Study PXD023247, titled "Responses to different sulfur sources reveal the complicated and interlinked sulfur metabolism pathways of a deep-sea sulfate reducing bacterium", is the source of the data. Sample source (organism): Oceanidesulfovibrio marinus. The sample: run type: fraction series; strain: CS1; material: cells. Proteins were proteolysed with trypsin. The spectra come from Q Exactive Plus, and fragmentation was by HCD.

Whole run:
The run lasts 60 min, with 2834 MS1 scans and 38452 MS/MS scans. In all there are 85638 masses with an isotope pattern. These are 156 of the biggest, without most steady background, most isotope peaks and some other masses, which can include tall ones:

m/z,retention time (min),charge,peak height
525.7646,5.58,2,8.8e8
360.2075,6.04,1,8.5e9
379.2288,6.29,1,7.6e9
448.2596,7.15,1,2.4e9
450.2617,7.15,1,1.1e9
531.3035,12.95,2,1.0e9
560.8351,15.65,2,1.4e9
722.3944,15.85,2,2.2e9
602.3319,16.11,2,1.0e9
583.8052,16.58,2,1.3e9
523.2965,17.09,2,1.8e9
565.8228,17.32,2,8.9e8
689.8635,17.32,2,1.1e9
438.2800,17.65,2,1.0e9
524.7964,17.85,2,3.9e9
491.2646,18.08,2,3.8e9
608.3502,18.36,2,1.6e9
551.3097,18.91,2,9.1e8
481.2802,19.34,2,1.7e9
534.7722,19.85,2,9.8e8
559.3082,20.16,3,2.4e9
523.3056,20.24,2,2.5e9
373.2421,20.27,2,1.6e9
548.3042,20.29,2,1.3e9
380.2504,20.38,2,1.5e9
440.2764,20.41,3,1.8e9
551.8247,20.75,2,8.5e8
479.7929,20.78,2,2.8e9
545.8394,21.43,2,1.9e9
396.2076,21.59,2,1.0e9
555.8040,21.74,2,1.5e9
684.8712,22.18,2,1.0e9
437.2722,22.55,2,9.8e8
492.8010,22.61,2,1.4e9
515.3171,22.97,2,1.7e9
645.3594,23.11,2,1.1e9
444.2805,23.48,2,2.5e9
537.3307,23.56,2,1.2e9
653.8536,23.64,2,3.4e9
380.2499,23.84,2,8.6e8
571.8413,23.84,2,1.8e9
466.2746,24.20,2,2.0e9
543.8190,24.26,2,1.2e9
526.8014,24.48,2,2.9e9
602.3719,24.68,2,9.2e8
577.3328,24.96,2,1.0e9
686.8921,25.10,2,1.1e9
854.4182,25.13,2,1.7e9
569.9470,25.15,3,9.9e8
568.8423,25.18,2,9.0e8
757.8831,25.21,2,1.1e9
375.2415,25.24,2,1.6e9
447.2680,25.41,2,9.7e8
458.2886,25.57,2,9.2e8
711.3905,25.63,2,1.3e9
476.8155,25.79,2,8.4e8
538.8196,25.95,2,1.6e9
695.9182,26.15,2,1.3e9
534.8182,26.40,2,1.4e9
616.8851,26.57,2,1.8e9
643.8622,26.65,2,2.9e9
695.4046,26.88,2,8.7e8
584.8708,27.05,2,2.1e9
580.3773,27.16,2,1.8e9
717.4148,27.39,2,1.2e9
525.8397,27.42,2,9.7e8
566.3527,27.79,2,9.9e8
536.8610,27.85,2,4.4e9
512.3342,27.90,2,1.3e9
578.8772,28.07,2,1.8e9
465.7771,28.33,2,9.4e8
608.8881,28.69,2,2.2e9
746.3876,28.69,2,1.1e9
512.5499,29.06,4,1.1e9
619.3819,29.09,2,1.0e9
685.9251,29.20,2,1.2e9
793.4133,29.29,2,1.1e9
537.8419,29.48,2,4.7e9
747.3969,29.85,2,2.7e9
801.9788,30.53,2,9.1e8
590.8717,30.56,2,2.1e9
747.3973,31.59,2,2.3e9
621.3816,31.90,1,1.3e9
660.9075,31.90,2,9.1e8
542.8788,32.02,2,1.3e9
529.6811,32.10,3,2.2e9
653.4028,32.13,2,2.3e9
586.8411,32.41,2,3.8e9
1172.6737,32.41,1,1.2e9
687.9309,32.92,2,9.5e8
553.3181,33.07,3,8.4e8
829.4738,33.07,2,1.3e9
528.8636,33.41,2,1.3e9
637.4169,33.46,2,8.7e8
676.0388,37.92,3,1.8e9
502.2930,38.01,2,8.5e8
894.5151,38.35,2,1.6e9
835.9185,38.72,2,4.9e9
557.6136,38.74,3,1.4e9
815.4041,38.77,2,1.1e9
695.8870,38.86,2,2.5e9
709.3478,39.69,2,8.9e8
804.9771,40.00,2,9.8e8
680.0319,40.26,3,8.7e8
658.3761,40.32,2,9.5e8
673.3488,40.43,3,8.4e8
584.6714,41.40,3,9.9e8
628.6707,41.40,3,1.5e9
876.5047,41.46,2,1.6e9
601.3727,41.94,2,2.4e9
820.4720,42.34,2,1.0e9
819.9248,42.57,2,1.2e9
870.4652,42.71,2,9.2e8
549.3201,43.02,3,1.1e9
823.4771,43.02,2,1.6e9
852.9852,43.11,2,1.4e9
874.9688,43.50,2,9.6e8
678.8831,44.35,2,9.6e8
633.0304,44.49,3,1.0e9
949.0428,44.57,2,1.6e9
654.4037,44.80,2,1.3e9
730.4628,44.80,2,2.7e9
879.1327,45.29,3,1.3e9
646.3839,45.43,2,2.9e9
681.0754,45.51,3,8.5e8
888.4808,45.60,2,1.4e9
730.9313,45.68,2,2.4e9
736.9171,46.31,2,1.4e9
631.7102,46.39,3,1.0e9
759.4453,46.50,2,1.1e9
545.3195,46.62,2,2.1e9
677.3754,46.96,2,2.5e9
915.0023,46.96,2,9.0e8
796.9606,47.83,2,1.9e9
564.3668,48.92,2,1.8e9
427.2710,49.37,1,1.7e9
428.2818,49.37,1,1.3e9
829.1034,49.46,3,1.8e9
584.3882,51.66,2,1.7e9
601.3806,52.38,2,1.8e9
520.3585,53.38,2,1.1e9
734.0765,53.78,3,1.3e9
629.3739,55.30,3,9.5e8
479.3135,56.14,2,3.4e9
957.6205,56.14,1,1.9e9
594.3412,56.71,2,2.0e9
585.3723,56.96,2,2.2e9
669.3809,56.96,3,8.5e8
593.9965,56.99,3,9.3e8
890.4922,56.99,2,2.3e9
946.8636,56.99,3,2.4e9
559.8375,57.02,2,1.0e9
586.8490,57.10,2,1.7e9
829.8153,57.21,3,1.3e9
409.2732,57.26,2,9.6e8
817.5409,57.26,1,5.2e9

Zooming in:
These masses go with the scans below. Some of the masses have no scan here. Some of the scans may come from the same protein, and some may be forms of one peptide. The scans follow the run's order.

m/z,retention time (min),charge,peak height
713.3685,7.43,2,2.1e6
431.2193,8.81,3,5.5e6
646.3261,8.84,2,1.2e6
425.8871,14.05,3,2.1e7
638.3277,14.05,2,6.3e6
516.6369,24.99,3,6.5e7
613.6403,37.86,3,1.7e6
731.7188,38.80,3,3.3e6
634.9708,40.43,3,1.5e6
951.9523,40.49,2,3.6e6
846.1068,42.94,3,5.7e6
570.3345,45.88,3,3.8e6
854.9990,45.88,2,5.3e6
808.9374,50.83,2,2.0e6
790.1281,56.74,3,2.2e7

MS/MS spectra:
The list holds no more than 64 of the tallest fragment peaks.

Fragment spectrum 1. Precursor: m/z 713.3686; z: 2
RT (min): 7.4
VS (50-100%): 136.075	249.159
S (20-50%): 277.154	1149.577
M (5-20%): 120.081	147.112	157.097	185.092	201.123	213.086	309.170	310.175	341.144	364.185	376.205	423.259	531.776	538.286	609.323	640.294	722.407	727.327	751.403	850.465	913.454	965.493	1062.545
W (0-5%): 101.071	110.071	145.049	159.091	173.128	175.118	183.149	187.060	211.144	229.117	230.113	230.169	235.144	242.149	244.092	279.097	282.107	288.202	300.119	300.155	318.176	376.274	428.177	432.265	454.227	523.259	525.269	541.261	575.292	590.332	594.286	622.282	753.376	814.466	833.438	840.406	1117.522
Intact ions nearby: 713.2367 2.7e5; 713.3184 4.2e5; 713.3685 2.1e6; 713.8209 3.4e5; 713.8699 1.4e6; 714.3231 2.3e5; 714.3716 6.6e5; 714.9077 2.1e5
Peak identities: nothing assigned
ID: unidentified

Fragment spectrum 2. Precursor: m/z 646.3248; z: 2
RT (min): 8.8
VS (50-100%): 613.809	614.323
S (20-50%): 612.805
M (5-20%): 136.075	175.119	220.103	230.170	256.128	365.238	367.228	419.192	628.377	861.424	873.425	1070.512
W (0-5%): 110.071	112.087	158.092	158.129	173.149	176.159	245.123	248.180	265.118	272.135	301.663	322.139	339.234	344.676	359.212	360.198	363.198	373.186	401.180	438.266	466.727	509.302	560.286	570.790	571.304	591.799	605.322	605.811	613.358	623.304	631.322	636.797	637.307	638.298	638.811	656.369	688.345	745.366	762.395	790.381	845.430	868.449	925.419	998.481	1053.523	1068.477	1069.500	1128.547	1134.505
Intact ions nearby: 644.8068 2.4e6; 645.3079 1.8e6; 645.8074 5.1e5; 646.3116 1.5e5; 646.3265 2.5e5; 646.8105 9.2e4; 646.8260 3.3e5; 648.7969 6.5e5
Peak identities:
ion	m/z
y1 +R	175.12
y3 +AN	360.20
y4 2+ +E	245.12
y8	925.42
b1 +[+229.1629]-H	367.23
b2 +A	438.27
b3 +A	509.30
b4 +F	656.37
b6 2+ +M[+15.9949]E	466.73
y1-NH3	158.09
y2-NH3	272.14
y7-CH4SO	790.38
y8-CH4SO	861.42
b6-CH4SO	868.45
b8-CH4SO	1053.52
a1	339.23
a4	628.38
parent-CH4SO 2+	614.32
Imm-H	110.07
Imm-R-NH3	112.09
intact tag	230.17
ID: [+229.1629]-HAAFM[+15.9949]EANR 0.90
From: histidine kinase (E8L03_14565, A0ABX6NKB1)

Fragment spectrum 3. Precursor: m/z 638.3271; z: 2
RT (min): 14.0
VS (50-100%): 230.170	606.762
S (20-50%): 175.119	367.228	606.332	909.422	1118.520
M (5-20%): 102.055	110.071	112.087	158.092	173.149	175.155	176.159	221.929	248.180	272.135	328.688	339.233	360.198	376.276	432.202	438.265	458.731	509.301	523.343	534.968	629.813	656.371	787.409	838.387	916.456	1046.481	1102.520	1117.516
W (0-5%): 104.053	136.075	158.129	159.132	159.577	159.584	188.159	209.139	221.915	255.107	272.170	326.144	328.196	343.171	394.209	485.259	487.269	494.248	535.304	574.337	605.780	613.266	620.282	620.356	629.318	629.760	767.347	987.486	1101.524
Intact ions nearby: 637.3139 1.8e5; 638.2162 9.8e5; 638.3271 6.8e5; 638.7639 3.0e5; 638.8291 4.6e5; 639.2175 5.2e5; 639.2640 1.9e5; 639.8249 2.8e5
Relative to scan 2, the neutral mass is about 16.00 Da lighter. Recurring here: that scan's b1, b2, b3, b4, y1 and y3. Moved by the same mass, divided by the ion's charge: scan 2's b6 2+ to 458.73, y8 to 909.42.
Peak identities:
ion	m/z
y1 +R	175.12
y3 +AN	360.20
y5 +ME	620.28
y6 +F	767.35
y7 +A	838.39
y8 +A	909.42
b1 +[+229.1629]-H	367.23
b2 +A	438.27
b3 +A	509.30
b4 +F	656.37
b4 2+	328.69
b5 +M	787.41
b5 2+	394.21
b6 +E	916.46
b6 2+	458.73
b7 +A	987.49
b7 2+	494.25
b8 +N	1101.52
y1-NH3	158.09
y2-NH3	272.14
y3-NH3	343.17
a1	339.23
parent-H2O 2+	629.32
parent-NH3 2+	629.81
Imm-E	102.06
Imm-M	104.05
Imm-H	110.07
Imm-R-NH3	112.09
intact tag	230.17
b8 M+1	1102.52
ID: [+229.1629]-HAAFMEANR 0.99
From: histidine kinase (E8L03_14565, A0ABX6NKB1)

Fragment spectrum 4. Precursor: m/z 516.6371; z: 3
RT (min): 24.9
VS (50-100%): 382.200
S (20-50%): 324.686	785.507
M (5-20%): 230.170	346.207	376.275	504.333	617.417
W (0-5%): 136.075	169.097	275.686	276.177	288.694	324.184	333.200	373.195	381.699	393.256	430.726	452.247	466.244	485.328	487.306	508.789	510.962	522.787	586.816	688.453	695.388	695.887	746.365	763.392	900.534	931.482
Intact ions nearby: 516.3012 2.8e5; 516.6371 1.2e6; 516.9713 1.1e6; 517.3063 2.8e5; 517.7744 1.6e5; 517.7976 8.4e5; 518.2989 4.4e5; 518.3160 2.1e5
Peak identities:
ion	m/z
y1 +K[+229.1629]	376.28
y2 +Q	504.33
y3 +L	617.42
y4 +A	688.45
y5 +P	785.51
y5 2+	393.26
y6 +D	900.53
b3 2+ +[+229.1629]-RFD	324.69
b4 +D	763.39
b4 2+	382.20
b5 2+ +P	430.73
b6 +A	931.48
b6 2+	466.24
b7 2+ +L	522.79
b8 2+ +Q	586.82
y2-NH3	487.31
b4-NH3	746.37
b4-H2O 2+	373.20
parent-NH3 3+	510.96
int. PA	169.10
intact tag	230.17
ID: [+229.1629]-RFDDPALQK[+229.1629] 0.99
From: DUF3089 domain-containing protein (E8L03_10745, A0ABX6NFK3)

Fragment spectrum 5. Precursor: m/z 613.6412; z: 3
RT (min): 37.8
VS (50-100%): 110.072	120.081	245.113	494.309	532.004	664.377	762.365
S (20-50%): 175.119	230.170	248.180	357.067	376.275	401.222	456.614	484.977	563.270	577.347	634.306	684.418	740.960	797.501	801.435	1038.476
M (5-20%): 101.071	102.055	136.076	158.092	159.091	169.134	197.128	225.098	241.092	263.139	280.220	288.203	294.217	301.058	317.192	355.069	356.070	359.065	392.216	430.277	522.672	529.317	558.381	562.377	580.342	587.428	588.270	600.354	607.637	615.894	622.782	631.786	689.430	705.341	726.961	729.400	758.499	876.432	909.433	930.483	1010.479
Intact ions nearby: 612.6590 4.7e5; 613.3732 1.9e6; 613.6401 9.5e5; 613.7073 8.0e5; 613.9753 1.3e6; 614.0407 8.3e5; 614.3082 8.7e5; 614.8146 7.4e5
Peak identities: nothing assigned
ID: no confident match

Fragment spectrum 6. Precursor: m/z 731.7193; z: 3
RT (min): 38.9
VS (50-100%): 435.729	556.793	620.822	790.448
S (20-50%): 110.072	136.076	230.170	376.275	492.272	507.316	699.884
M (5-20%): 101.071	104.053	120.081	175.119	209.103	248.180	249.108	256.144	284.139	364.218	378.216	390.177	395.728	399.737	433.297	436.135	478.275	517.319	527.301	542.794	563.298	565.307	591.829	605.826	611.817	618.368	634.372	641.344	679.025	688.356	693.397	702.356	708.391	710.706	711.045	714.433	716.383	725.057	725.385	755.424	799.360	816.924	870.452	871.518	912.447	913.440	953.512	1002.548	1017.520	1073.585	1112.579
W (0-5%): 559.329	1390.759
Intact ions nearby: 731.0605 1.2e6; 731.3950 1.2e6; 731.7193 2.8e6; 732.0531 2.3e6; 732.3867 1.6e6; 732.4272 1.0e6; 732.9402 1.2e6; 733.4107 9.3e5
Peak identities:
ion	m/z
y1 +K[+229.1629]	376.28
y2 +M	507.32
y3 +W	693.40
y4 +P	790.45
y4 2+	395.73
y5 +Y	953.51
b3 +[+229.1629]-SVT	517.32
b4 +T	618.37
b5 +H	755.42
b5 2+	378.22
b6 +D	870.45
b6 2+	435.73
b7 2+ +L	492.27
b8 +E	1112.58
b8 2+	556.79
b9 2+ +Q	620.82
b10 2+ +Y	702.36
b9-H2O 2+	611.82
int. PW-CO	256.14
int. PW	284.14
Imm-Q	101.07
Imm-M	104.05
Imm-H	110.07
Imm-Y	136.08
intact tag	230.17
ID: [+229.1629]-SVTTHDLEQYPWMK[+229.1629] 0.99
From: DUF3089 domain-containing protein (E8L03_10745, A0ABX6NFK3)

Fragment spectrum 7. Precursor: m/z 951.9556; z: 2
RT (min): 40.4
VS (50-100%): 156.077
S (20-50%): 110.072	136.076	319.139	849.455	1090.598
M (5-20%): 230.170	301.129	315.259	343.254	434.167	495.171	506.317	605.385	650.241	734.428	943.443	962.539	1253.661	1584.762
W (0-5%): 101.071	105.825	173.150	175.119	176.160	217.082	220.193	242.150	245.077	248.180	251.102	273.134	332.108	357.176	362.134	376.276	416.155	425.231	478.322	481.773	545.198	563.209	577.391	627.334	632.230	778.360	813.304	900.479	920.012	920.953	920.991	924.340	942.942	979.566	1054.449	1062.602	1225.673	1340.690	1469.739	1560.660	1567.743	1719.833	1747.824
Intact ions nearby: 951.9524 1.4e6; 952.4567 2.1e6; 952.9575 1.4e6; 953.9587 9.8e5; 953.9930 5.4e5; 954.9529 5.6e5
Peak identities:
ion	m/z
y1 +H	156.08
y2 +Y	319.14
y3 +D	434.17
y4 +E	563.21
y5 +S	650.24
y6 +Y	813.30
y8 +LQ	1054.45
y12	1560.66
b1 +[+229.1629]-L	343.25
b2 +Y	506.32
b3 +V	605.39
b4 +E	734.43
b5 +D	849.46
b6 +L	962.54
b7 +Q	1090.60
b8 +Y	1253.66
b9 +S	1340.69
b10 +E	1469.74
b11 +D	1584.76
b12 +Y	1747.82
y2-H2O	301.13
y3-H2O	416.16
y4-H2O	545.20
y5-H2O	632.23
y7-NH3	924.34
b11-NH3	1567.74
a1	315.26
a2	478.32
a3	577.39
a7	1062.60
a8	1225.67
a12	1719.83
parent-H2O 2+	942.94
parent-NH3 2+	943.44
int. SE	217.08
int. LQ	242.15
int. ED	245.08
int. YS	251.10
int. SED	332.11
int. DLQ	357.18
int. YSED	495.17
Imm-Q	101.07
Imm-H	110.07
Imm-Y	136.08
intact tag	230.17
ID: [+229.1629]-LYVEDLQYSEDYH 0.99
From: Menaquinol oxidoreductase (DQK91_17355, A0A6P1ZGE3)

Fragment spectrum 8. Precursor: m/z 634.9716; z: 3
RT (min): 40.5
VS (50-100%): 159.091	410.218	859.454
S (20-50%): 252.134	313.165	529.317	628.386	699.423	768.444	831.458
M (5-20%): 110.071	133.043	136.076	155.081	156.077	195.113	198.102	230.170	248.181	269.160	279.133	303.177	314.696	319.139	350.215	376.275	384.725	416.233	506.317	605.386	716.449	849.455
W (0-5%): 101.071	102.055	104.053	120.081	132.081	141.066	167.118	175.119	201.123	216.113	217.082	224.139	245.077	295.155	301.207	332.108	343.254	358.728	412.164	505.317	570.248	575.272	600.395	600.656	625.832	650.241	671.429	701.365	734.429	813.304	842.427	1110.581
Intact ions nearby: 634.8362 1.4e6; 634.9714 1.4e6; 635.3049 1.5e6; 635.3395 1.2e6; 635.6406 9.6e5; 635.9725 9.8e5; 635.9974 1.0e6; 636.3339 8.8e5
Same neutral mass as scan 7, in a different charge state and at about the same time. The peaks in common include scan 7's b2, b3, b4, b5, y1, y2, y5 and y6.
Peak identities:
ion	m/z
y1 +H	156.08
y2 +Y	319.14
y5 +SED	650.24
y6 +Y	813.30
b1 +[+229.1629]-L	343.25
b2 +Y	506.32
b3 +V	605.39
b4 +E	734.43
b5 +D	849.46
Imm-Q	101.07
Imm-E	102.06
Imm-H	110.07
Imm-Y	136.08
intact tag	230.17
ID: [+229.1629]-LYVEDLQYSEDYH 0.99
From: Menaquinol oxidoreductase (DQK91_17355, A0A6P1ZGE3)

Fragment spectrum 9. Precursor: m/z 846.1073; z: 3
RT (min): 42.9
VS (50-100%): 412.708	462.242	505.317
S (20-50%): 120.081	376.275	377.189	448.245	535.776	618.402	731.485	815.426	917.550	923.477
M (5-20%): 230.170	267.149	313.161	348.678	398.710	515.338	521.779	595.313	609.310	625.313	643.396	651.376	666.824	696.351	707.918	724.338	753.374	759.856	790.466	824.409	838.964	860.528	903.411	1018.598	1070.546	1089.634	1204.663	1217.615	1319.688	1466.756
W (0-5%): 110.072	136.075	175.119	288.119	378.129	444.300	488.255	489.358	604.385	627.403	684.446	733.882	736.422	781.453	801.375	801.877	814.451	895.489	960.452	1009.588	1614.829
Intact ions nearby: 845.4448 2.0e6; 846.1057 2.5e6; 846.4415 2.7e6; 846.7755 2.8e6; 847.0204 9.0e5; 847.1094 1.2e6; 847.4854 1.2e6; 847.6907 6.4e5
Peak identities:
ion	m/z
y1 +K[+229.1629]	376.28
y2 +E	505.32
y3 +I	618.40
y4 +L	731.49
y5 +E	860.53
y6 +G	917.55
y7 +T	1018.60
y8 +A	1089.63
y9 +D	1204.66
y10 +N[+0.9840]	1319.69
y11 +F	1466.76
y11 2+	733.88
b2 +[+229.1629]-EE	488.26
b3 +H	625.31
b3 2+	313.16
b4 +A	696.35
b4 2+	348.68
b5 +G	753.37
b5 2+	377.19
b6 +A	824.41
b6 2+	412.71
b7 +V	923.48
b7 2+	462.24
b8 +F	1070.55
b8 2+	535.78
b9 +F	1217.62
b9 2+	609.31
b10 2+ +N[+0.9840]	666.82
b11 2+ +D	724.34
b12 2+ +A	759.86
b15 2+ +TGE	903.41
b13-H2O 2+	801.38
int. DAT	288.12
int. FN[+0.9840]D	378.13
Imm-H	110.07
Imm-F	120.08
intact tag	230.17
b13-H2O 2+ M+1	801.88
ID: [+229.1629]-EEHAGAVFFN[+0.9840]DATGELIEK[+229.1629] 0.99
From: DUF3089 domain-containing protein (E8L03_10745, A0ABX6NFK3)

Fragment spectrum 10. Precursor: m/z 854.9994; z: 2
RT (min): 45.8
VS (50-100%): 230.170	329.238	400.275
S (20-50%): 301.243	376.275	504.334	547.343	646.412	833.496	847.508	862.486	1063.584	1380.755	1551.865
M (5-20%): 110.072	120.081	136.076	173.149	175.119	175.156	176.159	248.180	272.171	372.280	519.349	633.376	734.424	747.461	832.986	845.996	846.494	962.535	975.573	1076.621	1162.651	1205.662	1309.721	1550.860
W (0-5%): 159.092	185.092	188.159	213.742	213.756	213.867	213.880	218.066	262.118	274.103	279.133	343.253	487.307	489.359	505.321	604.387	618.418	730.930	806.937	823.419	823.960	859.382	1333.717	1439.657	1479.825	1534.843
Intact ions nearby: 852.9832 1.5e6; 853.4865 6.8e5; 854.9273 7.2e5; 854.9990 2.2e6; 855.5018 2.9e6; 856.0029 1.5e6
Peak identities:
ion	m/z
y1 +K[+229.1629]	376.28
y2 +Q	504.33
y3 +E	633.38
y4 +T	734.42
y5 +L	847.51
y6 +D	962.54
y7 +T	1063.58
y8 +V	1162.65
y9 +F	1309.72
y10 +A	1380.76
b1 +[+229.1629]-V	329.24
b2 +A	400.28
b3 +F	547.34
b4 +V	646.41
b5 +T	747.46
b6 +D	862.49
b7 +L	975.57
b8 +T	1076.62
b9 +E	1205.66
b10 +Q	1333.72
y2-NH3	487.31
a1	301.24
a2	372.28
a3	519.35
a4	618.42
parent-H2O 2+	846.00
Imm-F	120.08
intact tag	230.17
parent-H2O 2+ M+1	846.49
ID: [+229.1629]-VAFVTDLTEQK[+229.1629] 0.99
From: histidine kinase (E8L03_14565, A0ABX6NKB1)

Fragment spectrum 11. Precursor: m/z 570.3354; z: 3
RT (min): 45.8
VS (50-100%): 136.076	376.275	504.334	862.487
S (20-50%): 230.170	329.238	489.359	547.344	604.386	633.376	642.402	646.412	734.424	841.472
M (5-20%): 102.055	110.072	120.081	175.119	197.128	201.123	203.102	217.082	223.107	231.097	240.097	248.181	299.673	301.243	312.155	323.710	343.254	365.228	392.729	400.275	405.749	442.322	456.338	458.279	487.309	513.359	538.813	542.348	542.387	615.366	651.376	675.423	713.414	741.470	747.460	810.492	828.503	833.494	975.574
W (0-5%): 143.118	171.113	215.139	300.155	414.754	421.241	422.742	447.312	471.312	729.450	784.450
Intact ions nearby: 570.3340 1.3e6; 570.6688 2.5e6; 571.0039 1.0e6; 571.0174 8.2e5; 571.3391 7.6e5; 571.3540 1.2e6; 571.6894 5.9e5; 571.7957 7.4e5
The same neutral mass as scan 10, at another charge and at about the same time. Recurring here: scan 10's b4, b5, b6, b7, y1, y2, y3 and y4.
Peak identities:
ion	m/z
y1 +K[+229.1629]	376.28
y2 +Q	504.33
y3 +E	633.38
y4 +T	734.42
b1 +[+229.1629]-V	329.24
b2 +A	400.28
b3 +F	547.34
b4 +V	646.41
b5 +T	747.46
b6 +D	862.49
b7 +L	975.57
y2-NH3	487.31
y3-H2O	615.37
b5-H2O	729.45
a1	301.24
int. LT-H2O	197.13
int. VT	201.12
int. TE-CO	203.10
int. LT	215.14
int. TD	217.08
int. TE	231.10
Imm-E	102.06
Imm-F	120.08
intact tag	230.17
ID: [+229.1629]-VAFVTDLTEQK[+229.1629] 0.99
From: histidine kinase (E8L03_14565, A0ABX6NKB1)

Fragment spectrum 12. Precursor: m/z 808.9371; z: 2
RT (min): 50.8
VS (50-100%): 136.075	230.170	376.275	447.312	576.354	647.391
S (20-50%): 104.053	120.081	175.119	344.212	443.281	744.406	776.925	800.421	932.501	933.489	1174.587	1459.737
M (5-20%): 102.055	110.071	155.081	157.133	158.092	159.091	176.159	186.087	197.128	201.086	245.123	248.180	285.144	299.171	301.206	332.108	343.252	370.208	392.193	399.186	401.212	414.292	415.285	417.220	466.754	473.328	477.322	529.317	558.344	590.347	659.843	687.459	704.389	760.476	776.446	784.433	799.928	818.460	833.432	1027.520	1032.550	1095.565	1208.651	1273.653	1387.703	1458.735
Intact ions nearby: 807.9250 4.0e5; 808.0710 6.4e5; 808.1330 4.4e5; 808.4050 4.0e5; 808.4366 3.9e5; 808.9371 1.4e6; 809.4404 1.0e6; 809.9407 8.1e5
Peak identities:
ion	m/z
y1 +R	175.12
y6	784.43
y8 +NE	1027.52
y9 +F	1174.59
y10 +V	1273.65
b1 +[+229.1629]-N	344.21
b2 +V	443.28
b3 +F	590.35
b4 +N	704.39
b5 +E	833.43
b6 +V	932.50
b7 +Y	1095.57
b8 +L	1208.65
y1-NH3	158.09
y2-NH3	245.12
y3-NH3	392.19
a2	415.29
parent-H2O 2+	799.93
parent-NH3 2+	800.42
Imm-E	102.06
Imm-F	120.08
Imm-Y	136.08
intact tag	230.17
ID: [+229.1629]-NVFNEVYLFSR 0.99
From: histidine kinase (E8L03_14565, A0ABX6NKB1)

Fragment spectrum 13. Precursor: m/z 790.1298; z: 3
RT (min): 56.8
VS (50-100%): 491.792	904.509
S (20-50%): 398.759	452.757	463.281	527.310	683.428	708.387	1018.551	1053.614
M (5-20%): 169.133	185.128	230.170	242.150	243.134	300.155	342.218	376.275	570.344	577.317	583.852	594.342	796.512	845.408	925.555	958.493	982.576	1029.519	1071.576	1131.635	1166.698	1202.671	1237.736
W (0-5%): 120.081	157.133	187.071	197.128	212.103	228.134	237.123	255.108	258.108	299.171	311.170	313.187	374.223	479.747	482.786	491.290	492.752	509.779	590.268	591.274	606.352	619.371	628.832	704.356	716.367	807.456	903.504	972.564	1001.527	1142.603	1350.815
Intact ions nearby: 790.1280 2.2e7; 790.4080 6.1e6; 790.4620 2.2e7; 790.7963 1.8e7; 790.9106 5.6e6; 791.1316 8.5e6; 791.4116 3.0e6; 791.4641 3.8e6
Peak identities:
ion	m/z
y1 +K[+229.1629]	376.28
y2 +W[+31.9898]	594.34
y3 +N	708.39
y4 +V	807.46
y5 +P	904.51
y5 2+	452.76
y6 +N	1018.55
y6 2+	509.78
y7 +I	1131.64
y8 +A	1202.67
b2 +[+229.1629]-GS	374.22
b4 +PV	570.34
b5 +L	683.43
b6 +L	796.51
b7 +E	925.56
b8 +G	982.58
b9 +A	1053.61
b10 +I	1166.70
b11 +A	1237.74
b12 +I	1350.82
y2-NH3	577.32
y6-NH3	1001.53
int. AI-CO	157.13
int. PV-CO	169.13
int. AI	185.13
int. EG	187.07
int. PV	197.13
int. NP	212.10
int. IN	228.13
int. GAI	242.15
int. LE	243.13
int. EGA	258.11
int. AIN	299.17
int. LEG	300.16
int. NPV	311.17
int. GAIA	313.19
intact tag	230.17
ID: [+229.1629]-GSPVLLEGAIAINPVNW[+31.9898]K[+229.1629] 0.90
From: DUF3089 domain-containing protein (E8L03_10745, A0ABX6NFK3)

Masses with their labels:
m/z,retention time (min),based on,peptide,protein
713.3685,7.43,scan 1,unknown,-
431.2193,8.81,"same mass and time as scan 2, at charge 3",[+229.1629]-HAAFM[+15.9949]EANR,histidine kinase (A0ABX6NKB1)
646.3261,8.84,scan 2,[+229.1629]-HAAFM[+15.9949]EANR,histidine kinase (A0ABX6NKB1)
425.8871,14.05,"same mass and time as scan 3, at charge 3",[+229.1629]-HAAFMEANR,histidine kinase (A0ABX6NKB1)
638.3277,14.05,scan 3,[+229.1629]-HAAFMEANR,histidine kinase (A0ABX6NKB1)
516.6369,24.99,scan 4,[+229.1629]-RFDDPALQK[+229.1629],DUF3089 domain-containing protein (A0ABX6NFK3)
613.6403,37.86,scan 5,unknown,-
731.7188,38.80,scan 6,[+229.1629]-SVTTHDLEQYPWMK[+229.1629],DUF3089 domain-containing protein (A0ABX6NFK3)
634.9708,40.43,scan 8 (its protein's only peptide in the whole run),[+229.1629]-LYVEDLQYSEDYH,Menaquinol oxidoreductase (A0A6P1ZGE3) (rests on one peptide)
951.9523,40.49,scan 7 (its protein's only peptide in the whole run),[+229.1629]-LYVEDLQYSEDYH,Menaquinol oxidoreductase (A0A6P1ZGE3) (rests on one peptide)
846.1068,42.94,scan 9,[+229.1629]-EEHAGAVFFN[+0.9840]DATGELIEK[+229.1629],DUF3089 domain-containing protein (A0ABX6NFK3)
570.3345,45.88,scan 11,[+229.1629]-VAFVTDLTEQK[+229.1629],histidine kinase (A0ABX6NKB1)
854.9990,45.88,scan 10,[+229.1629]-VAFVTDLTEQK[+229.1629],histidine kinase (A0ABX6NKB1)
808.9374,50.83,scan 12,[+229.1629]-NVFNEVYLFSR,histidine kinase (A0ABX6NKB1)
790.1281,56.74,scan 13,[+229.1629]-GSPVLLEGAIAINPVNW[+31.9898]K[+229.1629],DUF3089 domain-containing protein (A0ABX6NFK3)

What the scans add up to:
- Scans 2, 3, 10, 11 and 12: 3 peptides of histidine kinase (E8L03_14565, A0ABX6NKB1). These scans cover residues 561-569, 612-622 and 840-850 of its 872 residues.
- Scans 4, 6, 9 and 13: 4 peptides of DUF3089 domain-containing protein (E8L03_10745, A0ABX6NFK3). These scans cover residues 144-152, 163-176, 199-216 and 225-243 of its 315 residues.